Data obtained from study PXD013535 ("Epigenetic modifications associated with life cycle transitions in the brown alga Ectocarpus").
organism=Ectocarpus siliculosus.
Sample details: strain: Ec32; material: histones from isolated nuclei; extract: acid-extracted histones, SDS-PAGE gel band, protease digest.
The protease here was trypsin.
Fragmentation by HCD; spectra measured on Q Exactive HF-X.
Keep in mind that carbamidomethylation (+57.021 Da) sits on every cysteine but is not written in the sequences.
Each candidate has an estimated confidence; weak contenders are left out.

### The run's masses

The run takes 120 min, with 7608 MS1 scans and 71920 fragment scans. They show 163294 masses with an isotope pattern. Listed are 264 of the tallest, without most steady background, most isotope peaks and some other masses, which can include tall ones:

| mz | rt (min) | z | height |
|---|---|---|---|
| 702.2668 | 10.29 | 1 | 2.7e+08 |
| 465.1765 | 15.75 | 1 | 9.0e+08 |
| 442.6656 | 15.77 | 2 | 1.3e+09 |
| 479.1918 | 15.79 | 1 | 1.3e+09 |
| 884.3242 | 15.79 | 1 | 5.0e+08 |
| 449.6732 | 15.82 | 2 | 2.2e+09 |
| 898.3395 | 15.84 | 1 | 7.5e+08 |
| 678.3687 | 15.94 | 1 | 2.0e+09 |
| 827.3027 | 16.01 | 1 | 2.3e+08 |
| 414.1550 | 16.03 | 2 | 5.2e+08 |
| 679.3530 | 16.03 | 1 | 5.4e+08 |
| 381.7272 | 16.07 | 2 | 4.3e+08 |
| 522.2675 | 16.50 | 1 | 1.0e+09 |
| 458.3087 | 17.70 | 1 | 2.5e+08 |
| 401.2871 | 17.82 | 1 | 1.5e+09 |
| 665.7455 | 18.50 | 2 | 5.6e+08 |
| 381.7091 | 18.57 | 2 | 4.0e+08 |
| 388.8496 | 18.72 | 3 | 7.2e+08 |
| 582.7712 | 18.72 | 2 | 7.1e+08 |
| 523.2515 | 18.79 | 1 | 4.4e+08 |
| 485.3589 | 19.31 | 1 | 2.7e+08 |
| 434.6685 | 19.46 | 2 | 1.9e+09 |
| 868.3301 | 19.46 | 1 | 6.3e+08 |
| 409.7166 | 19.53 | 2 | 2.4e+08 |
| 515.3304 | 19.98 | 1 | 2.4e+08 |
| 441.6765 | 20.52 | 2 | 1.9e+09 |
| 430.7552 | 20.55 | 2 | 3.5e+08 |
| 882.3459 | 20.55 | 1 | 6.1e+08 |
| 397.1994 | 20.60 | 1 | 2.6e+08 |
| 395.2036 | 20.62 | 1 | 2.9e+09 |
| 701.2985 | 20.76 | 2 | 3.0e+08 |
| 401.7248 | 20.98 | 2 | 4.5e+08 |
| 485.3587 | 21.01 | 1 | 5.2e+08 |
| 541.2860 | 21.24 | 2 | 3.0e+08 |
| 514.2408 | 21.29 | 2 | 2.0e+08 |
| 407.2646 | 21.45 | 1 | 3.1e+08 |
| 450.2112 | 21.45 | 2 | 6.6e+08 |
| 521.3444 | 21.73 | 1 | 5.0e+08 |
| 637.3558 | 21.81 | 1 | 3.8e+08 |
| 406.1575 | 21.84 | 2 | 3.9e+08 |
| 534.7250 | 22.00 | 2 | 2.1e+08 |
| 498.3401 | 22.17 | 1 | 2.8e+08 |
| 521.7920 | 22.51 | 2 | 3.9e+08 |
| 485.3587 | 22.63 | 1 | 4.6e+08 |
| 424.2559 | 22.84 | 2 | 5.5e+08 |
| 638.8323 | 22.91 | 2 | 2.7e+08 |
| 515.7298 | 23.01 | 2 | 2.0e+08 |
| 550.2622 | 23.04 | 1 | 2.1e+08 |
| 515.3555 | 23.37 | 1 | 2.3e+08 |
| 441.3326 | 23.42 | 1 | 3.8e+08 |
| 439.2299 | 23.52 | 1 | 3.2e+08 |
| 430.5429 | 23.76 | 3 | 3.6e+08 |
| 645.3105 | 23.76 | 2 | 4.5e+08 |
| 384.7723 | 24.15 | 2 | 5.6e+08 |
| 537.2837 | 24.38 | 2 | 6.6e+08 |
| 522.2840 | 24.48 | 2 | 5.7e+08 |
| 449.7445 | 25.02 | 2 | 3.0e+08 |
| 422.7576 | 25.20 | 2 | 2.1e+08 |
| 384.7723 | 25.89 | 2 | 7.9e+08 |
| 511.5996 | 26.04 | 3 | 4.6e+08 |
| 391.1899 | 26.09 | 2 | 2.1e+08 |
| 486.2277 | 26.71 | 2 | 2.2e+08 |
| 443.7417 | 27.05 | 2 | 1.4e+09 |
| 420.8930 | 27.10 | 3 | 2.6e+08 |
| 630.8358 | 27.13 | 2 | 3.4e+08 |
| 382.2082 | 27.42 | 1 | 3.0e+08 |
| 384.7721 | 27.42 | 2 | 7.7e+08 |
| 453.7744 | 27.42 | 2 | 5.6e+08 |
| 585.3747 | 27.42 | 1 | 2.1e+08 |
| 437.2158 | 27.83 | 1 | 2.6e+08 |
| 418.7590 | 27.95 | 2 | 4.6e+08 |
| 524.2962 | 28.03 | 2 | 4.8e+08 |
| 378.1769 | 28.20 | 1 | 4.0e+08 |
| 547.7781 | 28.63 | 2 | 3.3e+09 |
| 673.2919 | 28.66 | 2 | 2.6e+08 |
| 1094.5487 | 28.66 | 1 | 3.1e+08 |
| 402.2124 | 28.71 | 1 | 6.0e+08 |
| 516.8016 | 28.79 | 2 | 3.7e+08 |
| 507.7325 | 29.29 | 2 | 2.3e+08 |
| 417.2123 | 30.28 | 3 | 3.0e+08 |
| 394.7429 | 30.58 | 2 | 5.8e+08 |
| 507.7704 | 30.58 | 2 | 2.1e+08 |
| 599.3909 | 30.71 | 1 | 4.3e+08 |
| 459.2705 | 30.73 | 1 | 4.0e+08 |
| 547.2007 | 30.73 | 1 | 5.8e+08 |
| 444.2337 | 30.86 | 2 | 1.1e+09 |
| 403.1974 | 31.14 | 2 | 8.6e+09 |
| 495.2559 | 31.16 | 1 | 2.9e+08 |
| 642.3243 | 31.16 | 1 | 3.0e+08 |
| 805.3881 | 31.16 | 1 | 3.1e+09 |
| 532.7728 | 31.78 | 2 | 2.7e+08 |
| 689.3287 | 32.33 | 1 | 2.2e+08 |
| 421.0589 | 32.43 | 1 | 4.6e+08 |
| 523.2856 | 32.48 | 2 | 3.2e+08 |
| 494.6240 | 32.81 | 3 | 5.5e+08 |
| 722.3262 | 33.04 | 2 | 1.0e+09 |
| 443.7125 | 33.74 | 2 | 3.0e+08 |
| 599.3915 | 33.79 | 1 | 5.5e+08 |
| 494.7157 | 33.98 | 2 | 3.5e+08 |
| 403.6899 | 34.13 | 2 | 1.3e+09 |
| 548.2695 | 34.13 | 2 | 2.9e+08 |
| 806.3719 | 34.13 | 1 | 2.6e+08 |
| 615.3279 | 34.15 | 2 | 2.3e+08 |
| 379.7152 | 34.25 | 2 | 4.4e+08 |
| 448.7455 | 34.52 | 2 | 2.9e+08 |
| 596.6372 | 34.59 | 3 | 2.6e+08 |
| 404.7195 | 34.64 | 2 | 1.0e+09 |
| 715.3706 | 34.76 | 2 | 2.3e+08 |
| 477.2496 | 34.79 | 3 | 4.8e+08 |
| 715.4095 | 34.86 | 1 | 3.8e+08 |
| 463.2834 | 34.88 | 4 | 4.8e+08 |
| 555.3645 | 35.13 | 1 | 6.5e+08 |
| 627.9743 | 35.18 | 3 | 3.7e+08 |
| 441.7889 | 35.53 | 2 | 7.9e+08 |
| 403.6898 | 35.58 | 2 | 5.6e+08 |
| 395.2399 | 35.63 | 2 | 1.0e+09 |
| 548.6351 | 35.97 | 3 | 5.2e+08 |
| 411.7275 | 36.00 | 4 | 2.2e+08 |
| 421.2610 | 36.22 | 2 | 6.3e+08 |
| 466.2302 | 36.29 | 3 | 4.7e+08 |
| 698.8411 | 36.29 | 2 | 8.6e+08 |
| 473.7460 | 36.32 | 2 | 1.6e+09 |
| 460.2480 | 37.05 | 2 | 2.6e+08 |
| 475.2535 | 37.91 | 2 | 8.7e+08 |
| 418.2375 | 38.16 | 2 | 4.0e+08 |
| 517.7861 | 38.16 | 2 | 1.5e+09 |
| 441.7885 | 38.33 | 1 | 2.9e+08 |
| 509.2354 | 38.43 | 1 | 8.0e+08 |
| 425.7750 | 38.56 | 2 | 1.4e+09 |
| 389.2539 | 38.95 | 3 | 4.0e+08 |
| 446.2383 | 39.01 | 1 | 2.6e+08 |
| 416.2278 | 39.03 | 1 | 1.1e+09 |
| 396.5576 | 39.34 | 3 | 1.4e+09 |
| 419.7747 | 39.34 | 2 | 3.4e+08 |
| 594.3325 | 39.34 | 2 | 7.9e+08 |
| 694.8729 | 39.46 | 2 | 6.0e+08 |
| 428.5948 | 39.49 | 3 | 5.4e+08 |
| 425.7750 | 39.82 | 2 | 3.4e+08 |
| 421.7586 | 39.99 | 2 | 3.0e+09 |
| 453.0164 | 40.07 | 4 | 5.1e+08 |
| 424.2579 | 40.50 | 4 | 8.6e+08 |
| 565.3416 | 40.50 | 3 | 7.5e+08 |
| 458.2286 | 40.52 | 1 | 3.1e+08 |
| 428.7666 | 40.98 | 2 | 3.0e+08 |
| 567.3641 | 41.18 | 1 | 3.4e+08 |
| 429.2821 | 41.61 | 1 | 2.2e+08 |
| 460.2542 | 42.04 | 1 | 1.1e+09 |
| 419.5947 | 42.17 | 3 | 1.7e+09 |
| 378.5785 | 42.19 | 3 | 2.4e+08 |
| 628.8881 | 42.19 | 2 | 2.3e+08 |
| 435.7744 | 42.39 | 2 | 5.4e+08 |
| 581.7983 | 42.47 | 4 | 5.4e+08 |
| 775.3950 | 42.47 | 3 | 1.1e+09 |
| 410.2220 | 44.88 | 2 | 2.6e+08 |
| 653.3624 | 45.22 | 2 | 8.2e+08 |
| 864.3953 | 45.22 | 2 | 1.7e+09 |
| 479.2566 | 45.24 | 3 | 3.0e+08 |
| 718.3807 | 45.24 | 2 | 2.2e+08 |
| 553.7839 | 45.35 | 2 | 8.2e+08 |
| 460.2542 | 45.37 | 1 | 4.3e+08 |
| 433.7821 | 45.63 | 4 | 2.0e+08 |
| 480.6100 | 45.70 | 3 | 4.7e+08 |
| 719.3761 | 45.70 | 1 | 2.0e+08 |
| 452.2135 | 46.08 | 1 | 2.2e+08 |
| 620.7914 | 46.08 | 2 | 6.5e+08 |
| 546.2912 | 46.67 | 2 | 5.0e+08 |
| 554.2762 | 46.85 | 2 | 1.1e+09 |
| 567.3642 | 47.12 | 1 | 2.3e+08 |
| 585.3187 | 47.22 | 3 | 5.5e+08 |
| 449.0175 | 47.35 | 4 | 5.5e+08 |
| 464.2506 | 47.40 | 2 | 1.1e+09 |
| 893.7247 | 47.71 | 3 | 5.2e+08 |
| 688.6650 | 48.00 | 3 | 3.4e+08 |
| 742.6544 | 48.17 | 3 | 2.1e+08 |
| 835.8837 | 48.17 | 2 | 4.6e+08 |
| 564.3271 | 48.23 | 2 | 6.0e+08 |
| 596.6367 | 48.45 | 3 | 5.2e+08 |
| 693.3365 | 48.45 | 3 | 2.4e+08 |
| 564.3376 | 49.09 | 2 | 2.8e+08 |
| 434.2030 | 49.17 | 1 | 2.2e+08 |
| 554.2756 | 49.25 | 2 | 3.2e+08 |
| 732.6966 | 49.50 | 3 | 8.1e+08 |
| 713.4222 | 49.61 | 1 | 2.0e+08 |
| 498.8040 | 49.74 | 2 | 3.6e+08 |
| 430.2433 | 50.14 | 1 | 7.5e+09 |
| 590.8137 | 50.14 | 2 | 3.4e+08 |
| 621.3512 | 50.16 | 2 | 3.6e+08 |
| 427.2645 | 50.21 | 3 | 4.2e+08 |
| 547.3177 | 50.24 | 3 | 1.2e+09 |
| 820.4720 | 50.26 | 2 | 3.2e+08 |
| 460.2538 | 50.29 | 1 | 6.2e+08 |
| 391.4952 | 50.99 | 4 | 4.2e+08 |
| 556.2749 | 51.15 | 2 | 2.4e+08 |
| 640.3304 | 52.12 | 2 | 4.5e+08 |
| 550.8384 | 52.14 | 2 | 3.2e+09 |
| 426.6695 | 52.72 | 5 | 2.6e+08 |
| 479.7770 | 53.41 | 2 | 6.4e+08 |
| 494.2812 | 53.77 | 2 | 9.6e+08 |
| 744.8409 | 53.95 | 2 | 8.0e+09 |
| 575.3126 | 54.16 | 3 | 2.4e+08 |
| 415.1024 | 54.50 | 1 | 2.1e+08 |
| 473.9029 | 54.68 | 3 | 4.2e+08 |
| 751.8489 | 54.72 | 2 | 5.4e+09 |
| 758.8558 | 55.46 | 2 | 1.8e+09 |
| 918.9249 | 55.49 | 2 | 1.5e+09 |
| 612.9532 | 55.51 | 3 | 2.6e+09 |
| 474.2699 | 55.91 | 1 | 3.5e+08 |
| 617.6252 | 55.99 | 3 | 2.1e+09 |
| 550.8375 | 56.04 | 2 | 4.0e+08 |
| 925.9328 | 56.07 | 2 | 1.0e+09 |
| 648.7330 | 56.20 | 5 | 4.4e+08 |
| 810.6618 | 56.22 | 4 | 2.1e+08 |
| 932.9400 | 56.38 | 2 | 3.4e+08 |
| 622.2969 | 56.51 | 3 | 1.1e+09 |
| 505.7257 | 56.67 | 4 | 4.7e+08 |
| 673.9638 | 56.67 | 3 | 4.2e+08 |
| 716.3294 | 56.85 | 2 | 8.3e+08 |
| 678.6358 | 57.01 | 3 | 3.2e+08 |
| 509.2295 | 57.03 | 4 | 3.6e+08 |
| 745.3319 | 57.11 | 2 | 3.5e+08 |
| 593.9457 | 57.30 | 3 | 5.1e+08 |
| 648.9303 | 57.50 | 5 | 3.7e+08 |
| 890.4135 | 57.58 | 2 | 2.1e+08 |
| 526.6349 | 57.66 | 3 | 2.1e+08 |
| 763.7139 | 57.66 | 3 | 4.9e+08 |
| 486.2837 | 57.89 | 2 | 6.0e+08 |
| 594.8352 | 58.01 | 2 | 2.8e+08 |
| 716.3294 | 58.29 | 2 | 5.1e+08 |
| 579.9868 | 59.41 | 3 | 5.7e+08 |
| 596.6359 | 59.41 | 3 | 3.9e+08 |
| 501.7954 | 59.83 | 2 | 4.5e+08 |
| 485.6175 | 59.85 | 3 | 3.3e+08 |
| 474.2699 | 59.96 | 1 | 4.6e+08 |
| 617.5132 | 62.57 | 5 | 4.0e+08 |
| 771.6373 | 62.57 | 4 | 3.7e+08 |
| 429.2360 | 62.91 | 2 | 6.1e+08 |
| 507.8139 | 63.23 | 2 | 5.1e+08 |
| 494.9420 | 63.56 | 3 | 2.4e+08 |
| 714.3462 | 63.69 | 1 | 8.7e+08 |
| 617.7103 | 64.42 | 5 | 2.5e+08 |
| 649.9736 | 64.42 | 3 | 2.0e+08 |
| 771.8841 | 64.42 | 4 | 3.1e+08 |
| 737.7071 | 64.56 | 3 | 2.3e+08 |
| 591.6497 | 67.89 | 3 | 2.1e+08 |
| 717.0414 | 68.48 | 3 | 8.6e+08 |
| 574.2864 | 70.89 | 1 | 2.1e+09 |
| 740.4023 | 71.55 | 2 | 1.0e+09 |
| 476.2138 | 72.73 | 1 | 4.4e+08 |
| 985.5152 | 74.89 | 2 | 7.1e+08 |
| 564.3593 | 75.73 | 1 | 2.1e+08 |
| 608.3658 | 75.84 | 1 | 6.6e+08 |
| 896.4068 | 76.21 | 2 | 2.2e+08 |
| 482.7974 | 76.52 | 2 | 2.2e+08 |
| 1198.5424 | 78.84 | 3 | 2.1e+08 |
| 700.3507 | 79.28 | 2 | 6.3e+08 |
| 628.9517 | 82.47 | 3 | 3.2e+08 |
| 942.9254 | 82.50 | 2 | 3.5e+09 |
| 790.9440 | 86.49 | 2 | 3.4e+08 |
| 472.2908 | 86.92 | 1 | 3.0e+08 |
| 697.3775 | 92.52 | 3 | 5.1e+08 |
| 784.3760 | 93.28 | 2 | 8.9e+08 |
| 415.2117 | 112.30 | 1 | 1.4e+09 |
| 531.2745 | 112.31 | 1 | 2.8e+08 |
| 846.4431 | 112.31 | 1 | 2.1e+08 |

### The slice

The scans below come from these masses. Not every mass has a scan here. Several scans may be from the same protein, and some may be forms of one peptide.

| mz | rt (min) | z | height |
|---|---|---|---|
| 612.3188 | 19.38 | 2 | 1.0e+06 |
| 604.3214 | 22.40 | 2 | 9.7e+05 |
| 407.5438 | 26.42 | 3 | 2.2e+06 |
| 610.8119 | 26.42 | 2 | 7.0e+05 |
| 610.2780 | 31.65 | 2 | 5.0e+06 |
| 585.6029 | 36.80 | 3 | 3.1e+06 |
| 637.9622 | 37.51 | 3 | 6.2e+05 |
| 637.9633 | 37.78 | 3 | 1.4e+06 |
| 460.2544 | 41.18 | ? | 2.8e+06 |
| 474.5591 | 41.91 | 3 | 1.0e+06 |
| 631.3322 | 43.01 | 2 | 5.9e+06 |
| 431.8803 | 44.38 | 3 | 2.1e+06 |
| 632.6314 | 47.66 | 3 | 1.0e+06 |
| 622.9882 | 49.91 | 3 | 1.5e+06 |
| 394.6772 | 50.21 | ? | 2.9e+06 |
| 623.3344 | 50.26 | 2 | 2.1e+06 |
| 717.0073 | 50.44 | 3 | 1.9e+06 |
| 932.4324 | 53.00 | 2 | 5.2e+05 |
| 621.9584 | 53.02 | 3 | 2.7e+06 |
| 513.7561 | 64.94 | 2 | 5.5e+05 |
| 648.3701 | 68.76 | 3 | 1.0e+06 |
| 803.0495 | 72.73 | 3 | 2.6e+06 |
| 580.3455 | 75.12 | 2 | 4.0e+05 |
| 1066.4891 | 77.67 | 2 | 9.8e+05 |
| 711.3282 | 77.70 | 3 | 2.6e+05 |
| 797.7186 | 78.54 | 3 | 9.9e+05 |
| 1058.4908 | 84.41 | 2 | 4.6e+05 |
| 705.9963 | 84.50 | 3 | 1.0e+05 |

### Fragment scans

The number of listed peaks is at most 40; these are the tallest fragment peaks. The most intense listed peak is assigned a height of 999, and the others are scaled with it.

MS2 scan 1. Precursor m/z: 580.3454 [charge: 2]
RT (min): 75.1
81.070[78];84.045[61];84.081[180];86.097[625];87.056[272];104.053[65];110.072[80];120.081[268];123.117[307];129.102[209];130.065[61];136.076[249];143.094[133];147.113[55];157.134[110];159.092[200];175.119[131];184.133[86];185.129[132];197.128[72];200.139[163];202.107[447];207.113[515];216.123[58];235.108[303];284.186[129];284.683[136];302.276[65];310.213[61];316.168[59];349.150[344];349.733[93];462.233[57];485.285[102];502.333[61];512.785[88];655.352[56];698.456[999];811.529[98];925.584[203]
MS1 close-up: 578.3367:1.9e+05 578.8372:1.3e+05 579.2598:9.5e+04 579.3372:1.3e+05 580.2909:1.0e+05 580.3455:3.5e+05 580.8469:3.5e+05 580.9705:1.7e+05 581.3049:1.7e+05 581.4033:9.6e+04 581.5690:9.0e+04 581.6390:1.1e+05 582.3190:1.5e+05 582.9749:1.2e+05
Peak annotations: L/I immonium at 86.097; N immonium at 87.056; F immonium at 120.081; y1 at 175.119; int PV at 197.128; a2 at 207.113; b2 at 235.108; int LPV at 310.213; b3 at 349.150; y6^2 at 349.733; b4 at 462.233; y4 at 502.333; y6 at 698.456; y7 at 811.529; y8 at 925.584
Proposed sequence: SFNLPVIITR (99%)
Protein: NAD(P)-binding domain-containing protein (Esi_0000_0124, D8LB01)

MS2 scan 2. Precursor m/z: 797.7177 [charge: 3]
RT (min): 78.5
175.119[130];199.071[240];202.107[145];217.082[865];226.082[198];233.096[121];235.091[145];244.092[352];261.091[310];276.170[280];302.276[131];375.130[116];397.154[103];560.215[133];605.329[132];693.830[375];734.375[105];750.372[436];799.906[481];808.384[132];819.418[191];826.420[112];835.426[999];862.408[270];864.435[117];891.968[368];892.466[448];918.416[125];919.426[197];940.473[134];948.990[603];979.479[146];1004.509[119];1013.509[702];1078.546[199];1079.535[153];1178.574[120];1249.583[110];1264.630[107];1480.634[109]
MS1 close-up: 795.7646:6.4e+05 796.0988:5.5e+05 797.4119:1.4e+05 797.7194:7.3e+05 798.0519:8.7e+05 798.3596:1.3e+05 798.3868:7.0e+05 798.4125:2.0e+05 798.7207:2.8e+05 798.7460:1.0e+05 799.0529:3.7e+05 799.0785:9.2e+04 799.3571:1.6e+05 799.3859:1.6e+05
Peak annotations: y2-H2O at 217.082; int NE-H2O at 226.082; int EM-CO at 233.096; y2 at 235.091; int NE at 244.092; int EM at 261.091; b2 at 276.170; int NEM at 375.130; b5 at 605.329; b12^2 at 693.830; b6 at 734.375; b13^2 at 750.372; b14^2 at 799.906; b15-H2O^2 at 826.420; b15^2 at 835.426; b16^2 at 891.968; b16^2 isotope at 892.466; b8-H2O at 918.416; b17-NH3^2 at 940.473; b17^2 at 948.990; b18-H2O^2 at 1004.509; b18^2 at 1013.509; b11 at 1249.583
Proposed sequence: FKTLDEDSIEAHLVAINEMES (99%)
Protein: Proteasome subunit alpha type (Esi_0188_0013, D7FPB2)

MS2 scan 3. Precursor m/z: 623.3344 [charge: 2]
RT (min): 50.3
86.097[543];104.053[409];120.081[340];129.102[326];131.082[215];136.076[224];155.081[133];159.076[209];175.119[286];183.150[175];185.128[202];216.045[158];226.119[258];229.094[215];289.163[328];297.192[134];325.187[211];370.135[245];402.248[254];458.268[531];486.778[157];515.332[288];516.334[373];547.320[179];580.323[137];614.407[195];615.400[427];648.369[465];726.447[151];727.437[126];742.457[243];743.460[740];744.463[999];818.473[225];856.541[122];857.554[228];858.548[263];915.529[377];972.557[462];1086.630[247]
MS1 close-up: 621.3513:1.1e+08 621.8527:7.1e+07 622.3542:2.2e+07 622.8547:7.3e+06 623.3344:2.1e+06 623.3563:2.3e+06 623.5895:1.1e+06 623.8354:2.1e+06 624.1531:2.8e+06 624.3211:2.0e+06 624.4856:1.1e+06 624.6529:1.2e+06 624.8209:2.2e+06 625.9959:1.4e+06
Peak annotations: L/I immonium at 86.097; M immonium at 104.053; y1 at 175.119; int GPGL at 325.187; y9^2 at 458.268; y10^2 at 486.778; y5 at 547.320; y6 at 648.369; y8 at 818.473; y9 at 915.529; y10 at 972.557
Proposed sequence: AAMGPGLTSVSVR (99%)
Protein: Proteasome subunit alpha type (Esi_0188_0013, D7FPB2)

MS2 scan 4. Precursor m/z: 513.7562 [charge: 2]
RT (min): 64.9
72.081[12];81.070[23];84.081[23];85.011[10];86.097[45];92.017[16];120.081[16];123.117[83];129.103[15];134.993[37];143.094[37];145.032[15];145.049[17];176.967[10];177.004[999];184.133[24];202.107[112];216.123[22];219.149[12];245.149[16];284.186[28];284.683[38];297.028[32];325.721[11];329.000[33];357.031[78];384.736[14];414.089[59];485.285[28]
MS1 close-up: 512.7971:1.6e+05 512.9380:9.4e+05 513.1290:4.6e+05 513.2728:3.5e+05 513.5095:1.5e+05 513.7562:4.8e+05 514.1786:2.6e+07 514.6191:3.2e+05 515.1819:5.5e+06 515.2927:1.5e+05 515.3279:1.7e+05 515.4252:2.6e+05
Peak annotations: V immonium at 72.081; K-NH3 immonium at 84.081; F immonium at 120.081; y1-H2O at 129.103; a2 at 219.149
Proposed sequence: VFWENFGK (60%); something unlisted (40%)
Protein: Heat shock protein 90 (HSP1, D7G843), if the peptide is right

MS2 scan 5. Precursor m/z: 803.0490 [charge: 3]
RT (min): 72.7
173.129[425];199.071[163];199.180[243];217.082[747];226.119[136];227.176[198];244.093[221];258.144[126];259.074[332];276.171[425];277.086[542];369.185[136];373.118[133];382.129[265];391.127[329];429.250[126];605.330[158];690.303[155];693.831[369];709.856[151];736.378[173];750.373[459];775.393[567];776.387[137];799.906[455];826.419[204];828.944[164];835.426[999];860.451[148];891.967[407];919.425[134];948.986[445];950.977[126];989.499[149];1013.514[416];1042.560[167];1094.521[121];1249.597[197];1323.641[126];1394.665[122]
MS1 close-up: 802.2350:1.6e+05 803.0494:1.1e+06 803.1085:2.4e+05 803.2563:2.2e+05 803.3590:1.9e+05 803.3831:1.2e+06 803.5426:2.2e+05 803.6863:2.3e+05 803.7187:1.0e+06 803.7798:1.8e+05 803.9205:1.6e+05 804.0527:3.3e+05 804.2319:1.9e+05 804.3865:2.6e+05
Compared with scan 2, this peptide measures about 15.99 Da heavier. The peaks in common include scan 2's b11, b12^2, b13^2, b14^2, b15^2, b16^2, b17^2 and b18^2.
Peak annotations: y2-H2O at 217.082; int NE at 244.093; int EM[Oxidation]-H2O at 259.074; b2 at 276.171; int EM[Oxidation] at 277.086; int NEM[Oxidation]-H2O at 373.118; y3 at 382.129; int NEM[Oxidation] at 391.127; b5 at 605.330; b12^2 at 693.831; b13^2 at 750.373; b14^2 at 799.906; b15-H2O^2 at 826.419; b15^2 at 835.426; b16^2 at 891.967; b17^2 at 948.986; b18^2 at 1013.514; b11 at 1249.597
Proposed sequence: FKTLDEDSIEAHLVAINEM[Oxidation]ES (99%)
Protein: Proteasome subunit alpha type (Esi_0188_0013, D7FPB2)

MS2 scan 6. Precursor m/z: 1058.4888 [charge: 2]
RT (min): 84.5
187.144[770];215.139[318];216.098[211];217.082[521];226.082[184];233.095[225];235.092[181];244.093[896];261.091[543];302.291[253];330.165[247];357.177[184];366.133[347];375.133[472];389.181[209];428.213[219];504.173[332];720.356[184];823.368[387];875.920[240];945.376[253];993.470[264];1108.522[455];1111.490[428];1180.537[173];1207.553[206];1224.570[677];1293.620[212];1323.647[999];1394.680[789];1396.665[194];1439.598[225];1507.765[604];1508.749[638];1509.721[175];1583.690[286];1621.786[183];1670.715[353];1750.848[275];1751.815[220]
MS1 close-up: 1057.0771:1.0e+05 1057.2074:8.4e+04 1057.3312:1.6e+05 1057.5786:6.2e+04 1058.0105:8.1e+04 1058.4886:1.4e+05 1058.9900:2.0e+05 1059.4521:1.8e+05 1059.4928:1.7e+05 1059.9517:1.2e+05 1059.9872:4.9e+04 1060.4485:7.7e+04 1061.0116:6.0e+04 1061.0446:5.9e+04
Relative to scan 2, the neutral mass is about 275.17 Da lighter. The peaks in common include that scan's y2. Shifted by that mass, divided by the ion's charge: scan 2's b5 to 330.165 (b3 here), b18^2 to 875.920 (b16^2 here).
Peak annotations: a2 at 187.144; b2 at 215.139; int NE-CO at 216.098; y2-H2O at 217.082; int NE-H2O at 226.082; int EM-CO at 233.095; y2 at 235.092; int NE at 244.093; int EM at 261.091; b3 at 330.165; int INE at 357.177; y3 at 366.133; int NEM at 375.133; int AINE at 428.213; int NEME at 504.173; b16^2 at 875.920; b10 at 1111.490; b11 at 1224.570; b12 at 1323.647; b13 at 1394.680; b14 at 1507.765; b16 at 1750.848
Proposed sequence: TLDEDSIEAHLVAINEMES (99%)
Protein: Proteasome subunit alpha type (Esi_0188_0013, D7FPB2)

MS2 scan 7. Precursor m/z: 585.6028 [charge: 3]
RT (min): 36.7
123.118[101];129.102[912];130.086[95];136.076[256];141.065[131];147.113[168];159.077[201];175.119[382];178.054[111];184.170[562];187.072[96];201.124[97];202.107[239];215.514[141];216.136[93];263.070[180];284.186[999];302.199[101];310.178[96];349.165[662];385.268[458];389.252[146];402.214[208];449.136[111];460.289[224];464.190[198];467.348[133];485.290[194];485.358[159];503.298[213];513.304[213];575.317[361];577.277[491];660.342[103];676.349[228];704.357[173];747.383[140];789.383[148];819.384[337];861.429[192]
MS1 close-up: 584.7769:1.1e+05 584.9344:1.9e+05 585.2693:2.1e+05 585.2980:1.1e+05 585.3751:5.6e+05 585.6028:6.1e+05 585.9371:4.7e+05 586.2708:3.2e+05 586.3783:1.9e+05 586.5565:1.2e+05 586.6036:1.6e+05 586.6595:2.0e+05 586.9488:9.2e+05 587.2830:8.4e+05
Peak annotations: y1 at 175.119; y3 at 389.252; y4 at 460.289; b5 at 513.304; y5 at 575.317; b6 at 660.342; y6 at 704.357; b7 at 789.383; y7 at 819.384
Proposed sequence: KVDGLM[Oxidation]EM[Oxidation]DEDATIR (99%)
Protein: Proteasome subunit alpha type (Esi_0188_0013, D7FPB2)

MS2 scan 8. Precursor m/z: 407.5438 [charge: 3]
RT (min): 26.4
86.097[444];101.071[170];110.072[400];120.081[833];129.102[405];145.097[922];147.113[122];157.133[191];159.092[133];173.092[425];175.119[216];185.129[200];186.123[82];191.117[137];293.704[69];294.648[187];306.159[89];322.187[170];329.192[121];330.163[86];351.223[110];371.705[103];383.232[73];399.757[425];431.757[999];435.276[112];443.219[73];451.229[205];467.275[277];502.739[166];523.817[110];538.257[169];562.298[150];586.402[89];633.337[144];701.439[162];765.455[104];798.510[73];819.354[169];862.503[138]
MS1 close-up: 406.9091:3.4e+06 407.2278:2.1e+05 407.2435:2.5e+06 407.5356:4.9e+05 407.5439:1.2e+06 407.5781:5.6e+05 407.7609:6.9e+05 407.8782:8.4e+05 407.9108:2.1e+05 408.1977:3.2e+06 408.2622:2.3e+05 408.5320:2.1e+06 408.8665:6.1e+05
Peak annotations: L/I immonium at 86.097; H immonium at 110.072; F immonium at 120.081; y1 at 175.119; y4^2 at 294.648; y2 at 322.187; y5^2 at 330.163; y3 at 451.229; b4 at 562.298; b5 at 633.337
Proposed sequence: LRYEAHEFR (99%)
Protein: Proteasome subunit alpha type (Esi_0188_0013, D7FPB2)

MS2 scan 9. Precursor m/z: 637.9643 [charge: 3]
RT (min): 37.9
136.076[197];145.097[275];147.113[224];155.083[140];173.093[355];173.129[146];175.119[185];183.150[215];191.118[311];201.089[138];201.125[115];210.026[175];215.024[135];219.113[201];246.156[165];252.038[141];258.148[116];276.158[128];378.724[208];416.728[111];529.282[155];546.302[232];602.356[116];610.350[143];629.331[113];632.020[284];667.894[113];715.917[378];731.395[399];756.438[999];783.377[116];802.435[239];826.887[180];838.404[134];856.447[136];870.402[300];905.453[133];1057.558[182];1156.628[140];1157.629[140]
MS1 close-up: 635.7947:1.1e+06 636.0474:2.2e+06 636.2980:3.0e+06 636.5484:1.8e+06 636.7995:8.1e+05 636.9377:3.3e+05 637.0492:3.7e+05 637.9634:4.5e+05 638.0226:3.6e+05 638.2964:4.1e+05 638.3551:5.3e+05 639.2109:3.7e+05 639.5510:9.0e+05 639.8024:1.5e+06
Peak annotations: a2 at 145.097; y1 at 147.113; b2-H2O at 155.083; b2 at 173.093; y2-H2O at 258.148; y2 at 276.158; y13^2 at 783.377; y14^2 at 826.887; y15-CH4SO^2 at 838.404; y15^2 at 870.402
Proposed sequence: ATSSGSKEQEAM[Oxidation]NWLEK (90%)
Protein: Proteasome subunit alpha type (Esi_0188_0013, D7FPB2)

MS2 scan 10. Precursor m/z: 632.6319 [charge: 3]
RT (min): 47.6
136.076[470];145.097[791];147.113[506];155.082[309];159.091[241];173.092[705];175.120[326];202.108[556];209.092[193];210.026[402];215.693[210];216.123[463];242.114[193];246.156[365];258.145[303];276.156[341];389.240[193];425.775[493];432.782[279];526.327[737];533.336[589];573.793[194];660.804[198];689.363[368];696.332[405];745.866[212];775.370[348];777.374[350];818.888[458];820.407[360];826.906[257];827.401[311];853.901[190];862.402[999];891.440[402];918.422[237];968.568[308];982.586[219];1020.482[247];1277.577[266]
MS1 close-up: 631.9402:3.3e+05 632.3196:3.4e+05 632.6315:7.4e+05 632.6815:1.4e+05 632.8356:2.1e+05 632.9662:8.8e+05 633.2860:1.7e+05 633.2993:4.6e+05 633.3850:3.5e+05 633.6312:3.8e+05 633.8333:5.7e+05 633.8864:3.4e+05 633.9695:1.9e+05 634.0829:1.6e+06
Against scan 9, the neutral mass is about 16.00 Da lighter. Shared peaks include scan 9's b2, y1 and y2. Shifted by that mass, divided by the ion's charge: that scan's y13^2 to 775.370, y14^2 to 818.888, y15^2 to 862.402.
Peak annotations: a2 at 145.097; y1 at 147.113; b2-H2O at 155.082; W immonium at 159.091; b2 at 173.092; b3-H2O at 242.114; y2-H2O at 258.145; y2 at 276.156; y3 at 389.240; y5 at 689.363; y13^2 at 775.370; y14^2 at 818.888; y6 at 820.407; y15^2 at 862.402; y7 at 891.440; y8 at 1020.482; y10 at 1277.577
Proposed sequence: ATSSGSKEQEAMNWLEK (99%)
Protein: Proteasome subunit alpha type (Esi_0188_0013, D7FPB2)

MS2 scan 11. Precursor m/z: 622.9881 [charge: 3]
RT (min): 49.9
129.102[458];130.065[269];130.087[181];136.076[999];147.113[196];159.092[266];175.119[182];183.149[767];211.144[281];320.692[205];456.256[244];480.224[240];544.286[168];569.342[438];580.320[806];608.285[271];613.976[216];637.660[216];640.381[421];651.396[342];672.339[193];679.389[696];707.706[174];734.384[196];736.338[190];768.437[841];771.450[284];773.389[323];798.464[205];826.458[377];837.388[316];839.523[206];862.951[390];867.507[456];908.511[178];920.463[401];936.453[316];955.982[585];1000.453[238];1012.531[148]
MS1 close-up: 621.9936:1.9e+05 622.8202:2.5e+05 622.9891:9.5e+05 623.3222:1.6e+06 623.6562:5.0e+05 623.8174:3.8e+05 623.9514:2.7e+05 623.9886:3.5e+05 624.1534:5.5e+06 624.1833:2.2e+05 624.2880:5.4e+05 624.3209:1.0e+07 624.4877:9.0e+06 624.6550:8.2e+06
Peak annotations: Y immonium at 136.076; y1 at 175.119; b6^2 at 320.692; b4 at 456.256; y4 at 480.224; y5-CH4SO at 544.286; b5 at 569.342; y5 at 608.285; b6 at 640.381; y6-CH4SO at 672.339; y6 at 736.338; b7 at 768.437; y7-CH4SO at 773.389; y7 at 837.388; b8 at 867.507; y8-CH4SO at 936.453; y8 at 1000.453
Proposed sequence: RIADIAQVYTQQASM[Oxidation]R (99%)
Protein: Proteasome subunit alpha type (Esi_0188_0013, D7FPB2)

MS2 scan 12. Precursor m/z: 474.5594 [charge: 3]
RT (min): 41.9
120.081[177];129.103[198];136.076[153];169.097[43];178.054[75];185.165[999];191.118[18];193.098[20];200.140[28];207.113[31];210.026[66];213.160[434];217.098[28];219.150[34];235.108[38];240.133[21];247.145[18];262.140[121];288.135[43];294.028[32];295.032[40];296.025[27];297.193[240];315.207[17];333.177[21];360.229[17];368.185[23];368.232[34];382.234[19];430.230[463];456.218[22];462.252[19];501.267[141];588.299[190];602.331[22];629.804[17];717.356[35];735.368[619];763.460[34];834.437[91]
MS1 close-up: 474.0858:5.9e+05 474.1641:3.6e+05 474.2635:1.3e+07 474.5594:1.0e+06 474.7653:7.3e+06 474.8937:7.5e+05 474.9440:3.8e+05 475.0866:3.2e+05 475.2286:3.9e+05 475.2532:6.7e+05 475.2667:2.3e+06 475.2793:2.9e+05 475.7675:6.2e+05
Peak annotations: Y immonium at 136.076; a2 at 193.098; y7^2 at 382.234; y8^2 at 462.252; y11^2 at 629.804; y7 at 763.460
Proposed sequence: YGYDCPAHVLAR (90%)
Protein: Proteasome subunit alpha type (Esi_0188_0013, D7FPB2)

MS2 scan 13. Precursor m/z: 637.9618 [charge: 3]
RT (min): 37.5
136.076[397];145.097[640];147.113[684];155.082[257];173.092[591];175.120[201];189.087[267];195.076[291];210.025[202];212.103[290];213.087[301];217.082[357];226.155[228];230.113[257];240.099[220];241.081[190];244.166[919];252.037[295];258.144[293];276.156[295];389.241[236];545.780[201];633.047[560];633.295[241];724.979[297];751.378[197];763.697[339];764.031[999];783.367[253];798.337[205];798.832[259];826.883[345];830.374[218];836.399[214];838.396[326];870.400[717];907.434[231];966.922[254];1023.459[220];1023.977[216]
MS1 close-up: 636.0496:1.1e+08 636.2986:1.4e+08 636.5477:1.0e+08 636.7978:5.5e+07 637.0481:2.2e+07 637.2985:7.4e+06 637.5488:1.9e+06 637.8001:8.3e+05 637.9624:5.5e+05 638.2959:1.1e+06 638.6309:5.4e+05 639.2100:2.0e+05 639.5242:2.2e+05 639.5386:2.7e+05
The same precursor as scan 9 and at about the same time. The peaks in common include scan 9's b2, y1, y2, y13^2, y14^2 and y15^2.
Peak annotations: a2 at 145.097; y1 at 147.113; b2-H2O at 155.082; b2 at 173.092; y2-H2O at 258.144; y2 at 276.156; y3 at 389.241; y13^2 at 783.367; y14^2 at 826.883; y6 at 836.399; y15-CH4SO^2 at 838.396; y15^2 at 870.400; y7 at 907.434
Proposed sequence: ATSSGSKEQEAM[Oxidation]NWLEK (99%)
Protein: Proteasome subunit alpha type (Esi_0188_0013, D7FPB2)

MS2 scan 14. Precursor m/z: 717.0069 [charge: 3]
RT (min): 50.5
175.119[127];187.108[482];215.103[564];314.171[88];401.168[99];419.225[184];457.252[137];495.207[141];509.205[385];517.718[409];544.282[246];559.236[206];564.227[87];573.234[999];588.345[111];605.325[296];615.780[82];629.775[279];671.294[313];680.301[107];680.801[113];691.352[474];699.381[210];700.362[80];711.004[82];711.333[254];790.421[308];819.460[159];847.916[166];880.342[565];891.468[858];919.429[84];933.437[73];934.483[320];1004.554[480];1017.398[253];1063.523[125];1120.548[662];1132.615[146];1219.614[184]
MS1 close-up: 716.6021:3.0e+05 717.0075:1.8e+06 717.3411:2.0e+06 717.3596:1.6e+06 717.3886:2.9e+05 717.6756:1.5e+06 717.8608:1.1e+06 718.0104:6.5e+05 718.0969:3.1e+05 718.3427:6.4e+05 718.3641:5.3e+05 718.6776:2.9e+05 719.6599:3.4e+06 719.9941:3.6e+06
Peak annotations: y1 at 175.119; y4 at 457.252; b8^2 at 509.205; y5 at 544.282; b9-H2O^2 at 564.227; b9^2 at 573.234; b10^2 at 629.775; b11-H2O^2 at 671.294; b11^2 at 680.301; b11^2 isotope at 680.801; y6 at 691.352; precursor-H2O^3 at 711.004; precursor-NH3^3 at 711.333; y7 at 790.421; b7 at 880.342; y8 at 891.468; y9 at 1004.554; b8 at 1017.398; y10 at 1132.615
Proposed sequence: [Acetyl]-SRDSNYDHQITVFSPQGR (99%)
Protein: Proteasome subunit alpha type (Esi_0188_0013, D7FPB2)

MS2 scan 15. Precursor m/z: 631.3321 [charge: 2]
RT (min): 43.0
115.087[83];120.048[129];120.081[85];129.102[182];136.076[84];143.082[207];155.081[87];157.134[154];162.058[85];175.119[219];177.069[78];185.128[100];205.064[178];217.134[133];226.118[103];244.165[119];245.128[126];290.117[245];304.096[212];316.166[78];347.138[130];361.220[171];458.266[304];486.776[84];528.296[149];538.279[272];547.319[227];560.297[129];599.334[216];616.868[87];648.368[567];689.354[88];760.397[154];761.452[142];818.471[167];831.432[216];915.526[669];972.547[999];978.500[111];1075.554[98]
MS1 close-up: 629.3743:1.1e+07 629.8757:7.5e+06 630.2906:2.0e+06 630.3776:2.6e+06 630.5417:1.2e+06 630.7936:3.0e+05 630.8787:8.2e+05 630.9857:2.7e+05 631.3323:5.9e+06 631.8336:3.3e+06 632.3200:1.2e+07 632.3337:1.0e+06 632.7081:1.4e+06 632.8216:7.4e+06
Relative to scan 3, the neutral mass is about 16.00 Da heavier. Recurring here: scan 3's y1, y5, y6, y8, y9, y9^2, y10 and y10^2.
Peak annotations: a2 at 115.087; b2 at 143.082; int GP at 155.081; y1 at 175.119; int M[Oxidation]G-CO at 177.069; int M[Oxidation]G at 205.064; b3-CH4SO at 226.118; b3 at 290.117; b4 at 347.138; y3 at 361.220; y9^2 at 458.266; y10^2 at 486.776; y11-CH4SO^2 at 528.296; y5 at 547.319; y11^2 at 560.297; precursor-CH4SO^2 at 599.334; y6 at 648.368; y7 at 761.452; y8 at 818.471; y9 at 915.526; y10 at 972.547
Proposed sequence: AAM[Oxidation]GPGLTSVSVR (99%)
Protein: Proteasome subunit alpha type (Esi_0188_0013, D7FPB2)
Probably co-isolated: STPFAAQVASER/2 at m/z 632.32, with y6 at 689.354; y7 at 760.397; y8 at 831.432; y9 at 978.500; y10 at 1075.554

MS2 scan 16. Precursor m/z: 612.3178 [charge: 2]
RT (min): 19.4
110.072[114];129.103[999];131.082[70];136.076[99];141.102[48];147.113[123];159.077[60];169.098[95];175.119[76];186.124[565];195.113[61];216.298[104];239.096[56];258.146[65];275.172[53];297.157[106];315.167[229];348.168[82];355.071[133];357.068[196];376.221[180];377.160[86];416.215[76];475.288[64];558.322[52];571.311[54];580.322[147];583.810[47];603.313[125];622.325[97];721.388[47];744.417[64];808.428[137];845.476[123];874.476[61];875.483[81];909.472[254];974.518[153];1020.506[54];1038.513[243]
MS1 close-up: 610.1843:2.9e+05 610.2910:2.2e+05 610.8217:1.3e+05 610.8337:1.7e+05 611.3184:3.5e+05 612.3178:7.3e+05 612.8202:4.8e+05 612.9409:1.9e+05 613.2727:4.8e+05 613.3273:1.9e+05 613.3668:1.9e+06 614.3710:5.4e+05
Peak annotations: y1-H2O at 129.103; y1 at 147.113; b2-NH3 at 169.098; b2 at 186.124; y2-NH3 at 258.146; y2 at 275.172; b3-H2O at 297.157; b3 at 315.167; y3 at 376.221; b4 at 416.215; y4 at 475.288; y5-CH4SO at 558.322; precursor-CH4SO^2 at 580.322; y10^2 at 583.810; precursor-H2O^2 at 603.313; y5 at 622.325; y6 at 721.388; y7 at 808.428; y8-CH4SO at 845.476; y8 at 909.472; y9-CH4SO at 974.518; y9-H2O at 1020.506; y9 at 1038.513
Proposed sequence: GKETSVM[Oxidation]VTQK (99%)
Protein: Proteasome subunit alpha type (Esi_0188_0013, D7FPB2)

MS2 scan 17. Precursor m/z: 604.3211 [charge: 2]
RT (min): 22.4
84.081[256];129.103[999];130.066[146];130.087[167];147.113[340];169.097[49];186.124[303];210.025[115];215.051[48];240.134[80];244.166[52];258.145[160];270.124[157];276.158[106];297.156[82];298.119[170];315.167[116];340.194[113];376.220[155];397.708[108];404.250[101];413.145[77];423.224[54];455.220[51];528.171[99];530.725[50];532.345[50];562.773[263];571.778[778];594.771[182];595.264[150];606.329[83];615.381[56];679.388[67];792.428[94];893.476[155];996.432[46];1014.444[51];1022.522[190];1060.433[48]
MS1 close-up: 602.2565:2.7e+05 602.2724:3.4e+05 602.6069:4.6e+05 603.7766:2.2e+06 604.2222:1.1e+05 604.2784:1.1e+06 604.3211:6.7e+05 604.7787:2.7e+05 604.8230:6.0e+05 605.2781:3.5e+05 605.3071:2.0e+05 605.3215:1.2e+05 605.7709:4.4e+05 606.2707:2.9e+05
Against scan 16, this peptide measures about 15.99 Da lighter. Recurring here: that scan's b2, b3, y1 and y3. Shifted by that mass: scan 16's y5 to 606.329, y7 to 792.428, y8 to 893.476, y9 to 1022.522.
Peak annotations: K-NH3 immonium at 84.081; y1-H2O at 129.103; y1-NH3 at 130.087; y1 at 147.113; b2-NH3 at 169.097; b2 at 186.124; y2-NH3 at 258.145; b3-H2O at 297.156; b3 at 315.167; y3 at 376.220; y5 at 606.329; y7 at 792.428; y8 at 893.476; y9 at 1022.522
Proposed sequence: GKETSVMVTQK (99%)
Protein: Proteasome subunit alpha type (Esi_0188_0013, D7FPB2)

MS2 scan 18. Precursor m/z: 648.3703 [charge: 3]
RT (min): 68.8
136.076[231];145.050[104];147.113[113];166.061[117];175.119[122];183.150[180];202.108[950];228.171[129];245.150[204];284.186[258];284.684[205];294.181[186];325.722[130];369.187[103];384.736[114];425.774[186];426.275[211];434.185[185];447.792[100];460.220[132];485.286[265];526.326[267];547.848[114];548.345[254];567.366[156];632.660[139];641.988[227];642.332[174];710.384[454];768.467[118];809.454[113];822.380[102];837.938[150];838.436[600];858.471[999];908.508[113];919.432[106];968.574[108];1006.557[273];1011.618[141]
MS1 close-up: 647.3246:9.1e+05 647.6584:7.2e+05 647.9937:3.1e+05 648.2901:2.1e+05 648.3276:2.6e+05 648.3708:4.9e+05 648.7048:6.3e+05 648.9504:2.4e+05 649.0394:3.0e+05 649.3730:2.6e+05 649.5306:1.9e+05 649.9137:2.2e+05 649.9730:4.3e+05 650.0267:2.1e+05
Peak annotations: y1 at 147.113; b2 at 228.171; y2 at 294.181; y15^2 at 858.471; y9 at 1006.557
Proposed sequence: KVPDRLIDPTSVTNIFK (90%)
Protein: Proteasome subunit alpha type (Esi_0188_0013, D7FPB2)

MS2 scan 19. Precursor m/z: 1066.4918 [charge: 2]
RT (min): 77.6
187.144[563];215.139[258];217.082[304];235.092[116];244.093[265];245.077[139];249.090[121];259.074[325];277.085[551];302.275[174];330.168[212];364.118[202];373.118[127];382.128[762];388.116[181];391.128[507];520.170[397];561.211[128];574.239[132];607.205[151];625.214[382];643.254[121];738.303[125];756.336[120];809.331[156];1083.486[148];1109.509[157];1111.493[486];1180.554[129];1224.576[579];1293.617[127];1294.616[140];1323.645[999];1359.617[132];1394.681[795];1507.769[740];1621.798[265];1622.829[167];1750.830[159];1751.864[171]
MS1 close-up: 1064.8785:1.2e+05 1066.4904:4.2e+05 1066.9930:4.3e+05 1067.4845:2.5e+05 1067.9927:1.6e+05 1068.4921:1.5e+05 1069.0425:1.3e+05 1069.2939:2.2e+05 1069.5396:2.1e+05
Relative to scan 6, this peptide measures about 16.01 Da heavier. The peaks in common include that scan's b3, b10, b11, b12, b13, b14, b16 and y2.
Peak annotations: a2 at 187.144; b2 at 215.139; y2-H2O at 217.082; y2 at 235.092; int NE at 244.093; int DE at 245.077; int EM[Oxidation]-CO at 249.090; int EM[Oxidation]-H2O at 259.074; int EM[Oxidation] at 277.085; b3 at 330.168; y3-H2O at 364.118; int NEM[Oxidation]-H2O at 373.118; y3 at 382.128; int NEM[Oxidation] at 391.128; int NEM[Oxidation]E at 520.170; b5 at 574.239; y5-H2O at 607.205; y5 at 625.214; b6-H2O at 643.254; y6 at 738.303; b7-H2O at 756.336; y7 at 809.331; b10 at 1111.493; b11 at 1224.576; b12 at 1323.645; b13 at 1394.681; b14 at 1507.769; b15 at 1621.798; b16 at 1750.830
Proposed sequence: TLDEDSIEAHLVAINEM[Oxidation]ES (99%)
Protein: Proteasome subunit alpha type (Esi_0188_0013, D7FPB2)

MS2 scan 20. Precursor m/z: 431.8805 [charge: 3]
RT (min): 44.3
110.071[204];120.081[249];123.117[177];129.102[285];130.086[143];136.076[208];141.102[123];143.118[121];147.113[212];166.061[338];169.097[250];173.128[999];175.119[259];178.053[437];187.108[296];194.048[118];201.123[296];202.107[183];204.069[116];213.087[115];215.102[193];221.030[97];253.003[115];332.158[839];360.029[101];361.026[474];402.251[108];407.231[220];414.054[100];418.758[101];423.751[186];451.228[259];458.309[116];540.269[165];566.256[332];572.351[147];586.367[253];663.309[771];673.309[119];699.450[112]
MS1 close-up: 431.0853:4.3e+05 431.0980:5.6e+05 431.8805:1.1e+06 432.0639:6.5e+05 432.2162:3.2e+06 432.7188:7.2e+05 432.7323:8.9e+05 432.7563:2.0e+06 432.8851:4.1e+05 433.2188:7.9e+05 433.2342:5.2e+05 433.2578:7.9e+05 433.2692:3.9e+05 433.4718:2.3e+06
Peak annotations: H immonium at 110.071; F immonium at 120.081; y1-H2O at 129.102; y1-NH3 at 130.086; Y immonium at 136.076; y1 at 147.113; a2 at 187.108; b2 at 215.102; y3 at 407.231; y9^2 at 540.269
Proposed sequence: VDPAGHYFPYK (55%); something unlisted (45%)
Protein: Proteasome subunit alpha type (Esi_0188_0013, D7FPB2), if the peptide is right

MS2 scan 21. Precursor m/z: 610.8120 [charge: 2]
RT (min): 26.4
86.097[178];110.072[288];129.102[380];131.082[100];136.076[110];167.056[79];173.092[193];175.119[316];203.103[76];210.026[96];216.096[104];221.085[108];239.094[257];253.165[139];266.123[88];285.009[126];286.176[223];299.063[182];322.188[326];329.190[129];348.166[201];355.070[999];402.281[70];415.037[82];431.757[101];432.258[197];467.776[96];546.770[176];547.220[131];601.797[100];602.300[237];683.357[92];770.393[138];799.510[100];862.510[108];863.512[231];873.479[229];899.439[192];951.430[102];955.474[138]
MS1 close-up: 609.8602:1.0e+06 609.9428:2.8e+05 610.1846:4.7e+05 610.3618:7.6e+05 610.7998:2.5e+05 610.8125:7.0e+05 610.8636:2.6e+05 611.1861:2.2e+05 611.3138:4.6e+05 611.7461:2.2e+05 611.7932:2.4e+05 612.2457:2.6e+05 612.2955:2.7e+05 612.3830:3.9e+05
Peak annotations: L/I immonium at 86.097; H immonium at 110.072; Y immonium at 136.076; y1 at 175.119; b2-NH3 at 253.165; y2 at 322.188; precursor-NH3^2 at 602.300; b6 at 770.393; b7 at 899.439; y7 at 951.430
Proposed sequence: LRYEAHEFR (99%)
Protein: Proteasome subunit alpha type (Esi_0188_0013, D7FPB2)

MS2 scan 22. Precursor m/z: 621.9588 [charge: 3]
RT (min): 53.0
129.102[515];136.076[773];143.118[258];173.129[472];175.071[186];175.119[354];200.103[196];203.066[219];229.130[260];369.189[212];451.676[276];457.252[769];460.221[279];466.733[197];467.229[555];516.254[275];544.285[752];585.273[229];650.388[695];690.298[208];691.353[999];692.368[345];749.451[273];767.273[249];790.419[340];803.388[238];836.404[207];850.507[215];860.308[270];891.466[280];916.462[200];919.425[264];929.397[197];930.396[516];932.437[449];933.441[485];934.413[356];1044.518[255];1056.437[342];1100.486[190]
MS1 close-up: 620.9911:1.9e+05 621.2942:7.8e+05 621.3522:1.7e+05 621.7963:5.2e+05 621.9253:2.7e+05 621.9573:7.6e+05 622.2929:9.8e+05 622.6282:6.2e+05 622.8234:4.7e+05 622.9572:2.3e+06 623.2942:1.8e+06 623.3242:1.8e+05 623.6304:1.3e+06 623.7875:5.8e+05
Relative to scan 14, this peptide measures about 285.14 Da lighter. Recurring here: scan 14's y1, y4, y5, y6, y7 and y8.
Peak annotations: Y immonium at 136.076; a2 at 175.071; y1 at 175.119; b2 at 203.066; y4^2 at 229.130; y4 at 457.252; int FSPQ at 460.221; y5 at 544.285; y6 at 691.353; y7 at 790.419; y8 at 891.466; precursor^2 at 932.437; b9-H2O at 1056.437
Proposed sequence: DSNYDHQITVFSPQGR (99%)
Protein: Proteasome subunit alpha type (Esi_0188_0013, D7FPB2)

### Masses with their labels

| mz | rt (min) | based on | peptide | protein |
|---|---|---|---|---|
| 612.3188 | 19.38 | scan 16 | GKETSVM[Oxidation]VTQK | Proteasome subunit alpha type (D7FPB2) |
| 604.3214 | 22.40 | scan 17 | GKETSVMVTQK | Proteasome subunit alpha type (D7FPB2) |
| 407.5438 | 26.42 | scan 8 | LRYEAHEFR | Proteasome subunit alpha type (D7FPB2) |
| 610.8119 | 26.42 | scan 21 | LRYEAHEFR | Proteasome subunit alpha type (D7FPB2) |
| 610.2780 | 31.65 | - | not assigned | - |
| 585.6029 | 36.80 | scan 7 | KVDGLM[Oxidation]EM[Oxidation]DEDATIR | Proteasome subunit alpha type (D7FPB2) |
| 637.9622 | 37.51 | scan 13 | ATSSGSKEQEAM[Oxidation]NWLEK | Proteasome subunit alpha type (D7FPB2) |
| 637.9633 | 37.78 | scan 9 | ATSSGSKEQEAM[Oxidation]NWLEK | Proteasome subunit alpha type (D7FPB2) |
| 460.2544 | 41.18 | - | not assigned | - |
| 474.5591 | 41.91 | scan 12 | YGYDCPAHVLAR | Proteasome subunit alpha type (D7FPB2) |
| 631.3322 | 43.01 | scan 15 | AAM[Oxidation]GPGLTSVSVR | Proteasome subunit alpha type (D7FPB2) |
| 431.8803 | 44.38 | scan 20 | VDPAGHYFPYK (uncertain) | Proteasome subunit alpha type (D7FPB2), if the peptide is right |
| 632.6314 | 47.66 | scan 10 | ATSSGSKEQEAMNWLEK | Proteasome subunit alpha type (D7FPB2) |
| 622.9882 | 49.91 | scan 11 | RIADIAQVYTQQASM[Oxidation]R | Proteasome subunit alpha type (D7FPB2) |
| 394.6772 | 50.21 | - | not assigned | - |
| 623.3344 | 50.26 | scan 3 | AAMGPGLTSVSVR | Proteasome subunit alpha type (D7FPB2) |
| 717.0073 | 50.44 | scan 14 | [Acetyl]-SRDSNYDHQITVFSPQGR | Proteasome subunit alpha type (D7FPB2) |
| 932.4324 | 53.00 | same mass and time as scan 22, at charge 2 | DSNYDHQITVFSPQGR | Proteasome subunit alpha type (D7FPB2) |
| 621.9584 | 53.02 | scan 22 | DSNYDHQITVFSPQGR | Proteasome subunit alpha type (D7FPB2) |
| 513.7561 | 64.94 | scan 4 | VFWENFGK (uncertain) | HSP1, if the peptide is right |
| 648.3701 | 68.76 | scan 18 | KVPDRLIDPTSVTNIFK | Proteasome subunit alpha type (D7FPB2) |
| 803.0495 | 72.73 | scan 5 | FKTLDEDSIEAHLVAINEM[Oxidation]ES | Proteasome subunit alpha type (D7FPB2) |
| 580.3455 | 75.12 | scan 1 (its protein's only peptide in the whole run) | SFNLPVIITR | NAD(P)-binding domain-containing protein (D8LB01) (rests on one peptide) |
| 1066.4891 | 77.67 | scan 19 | TLDEDSIEAHLVAINEM[Oxidation]ES | Proteasome subunit alpha type (D7FPB2) |
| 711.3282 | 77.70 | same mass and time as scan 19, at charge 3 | TLDEDSIEAHLVAINEM[Oxidation]ES | Proteasome subunit alpha type (D7FPB2) |
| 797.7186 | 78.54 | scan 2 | FKTLDEDSIEAHLVAINEMES | Proteasome subunit alpha type (D7FPB2) |
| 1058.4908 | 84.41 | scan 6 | TLDEDSIEAHLVAINEMES | Proteasome subunit alpha type (D7FPB2) |
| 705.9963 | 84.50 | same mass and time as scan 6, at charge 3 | TLDEDSIEAHLVAINEMES | Proteasome subunit alpha type (D7FPB2) |

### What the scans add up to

- Scans 2, 3, 5, 6, 7, 8, 9, 10, 11, 12, 13, 14, 15, 16, 17, 18, 19, 21 and 22: 12 peptides of Proteasome subunit alpha type (Esi_0188_0013, D7FPB2). These scans cover residues 2-19, 29-69, 92-100, 103-130, 165-196 and 224-244 of its 244 residues. Scan 20 may belong here too.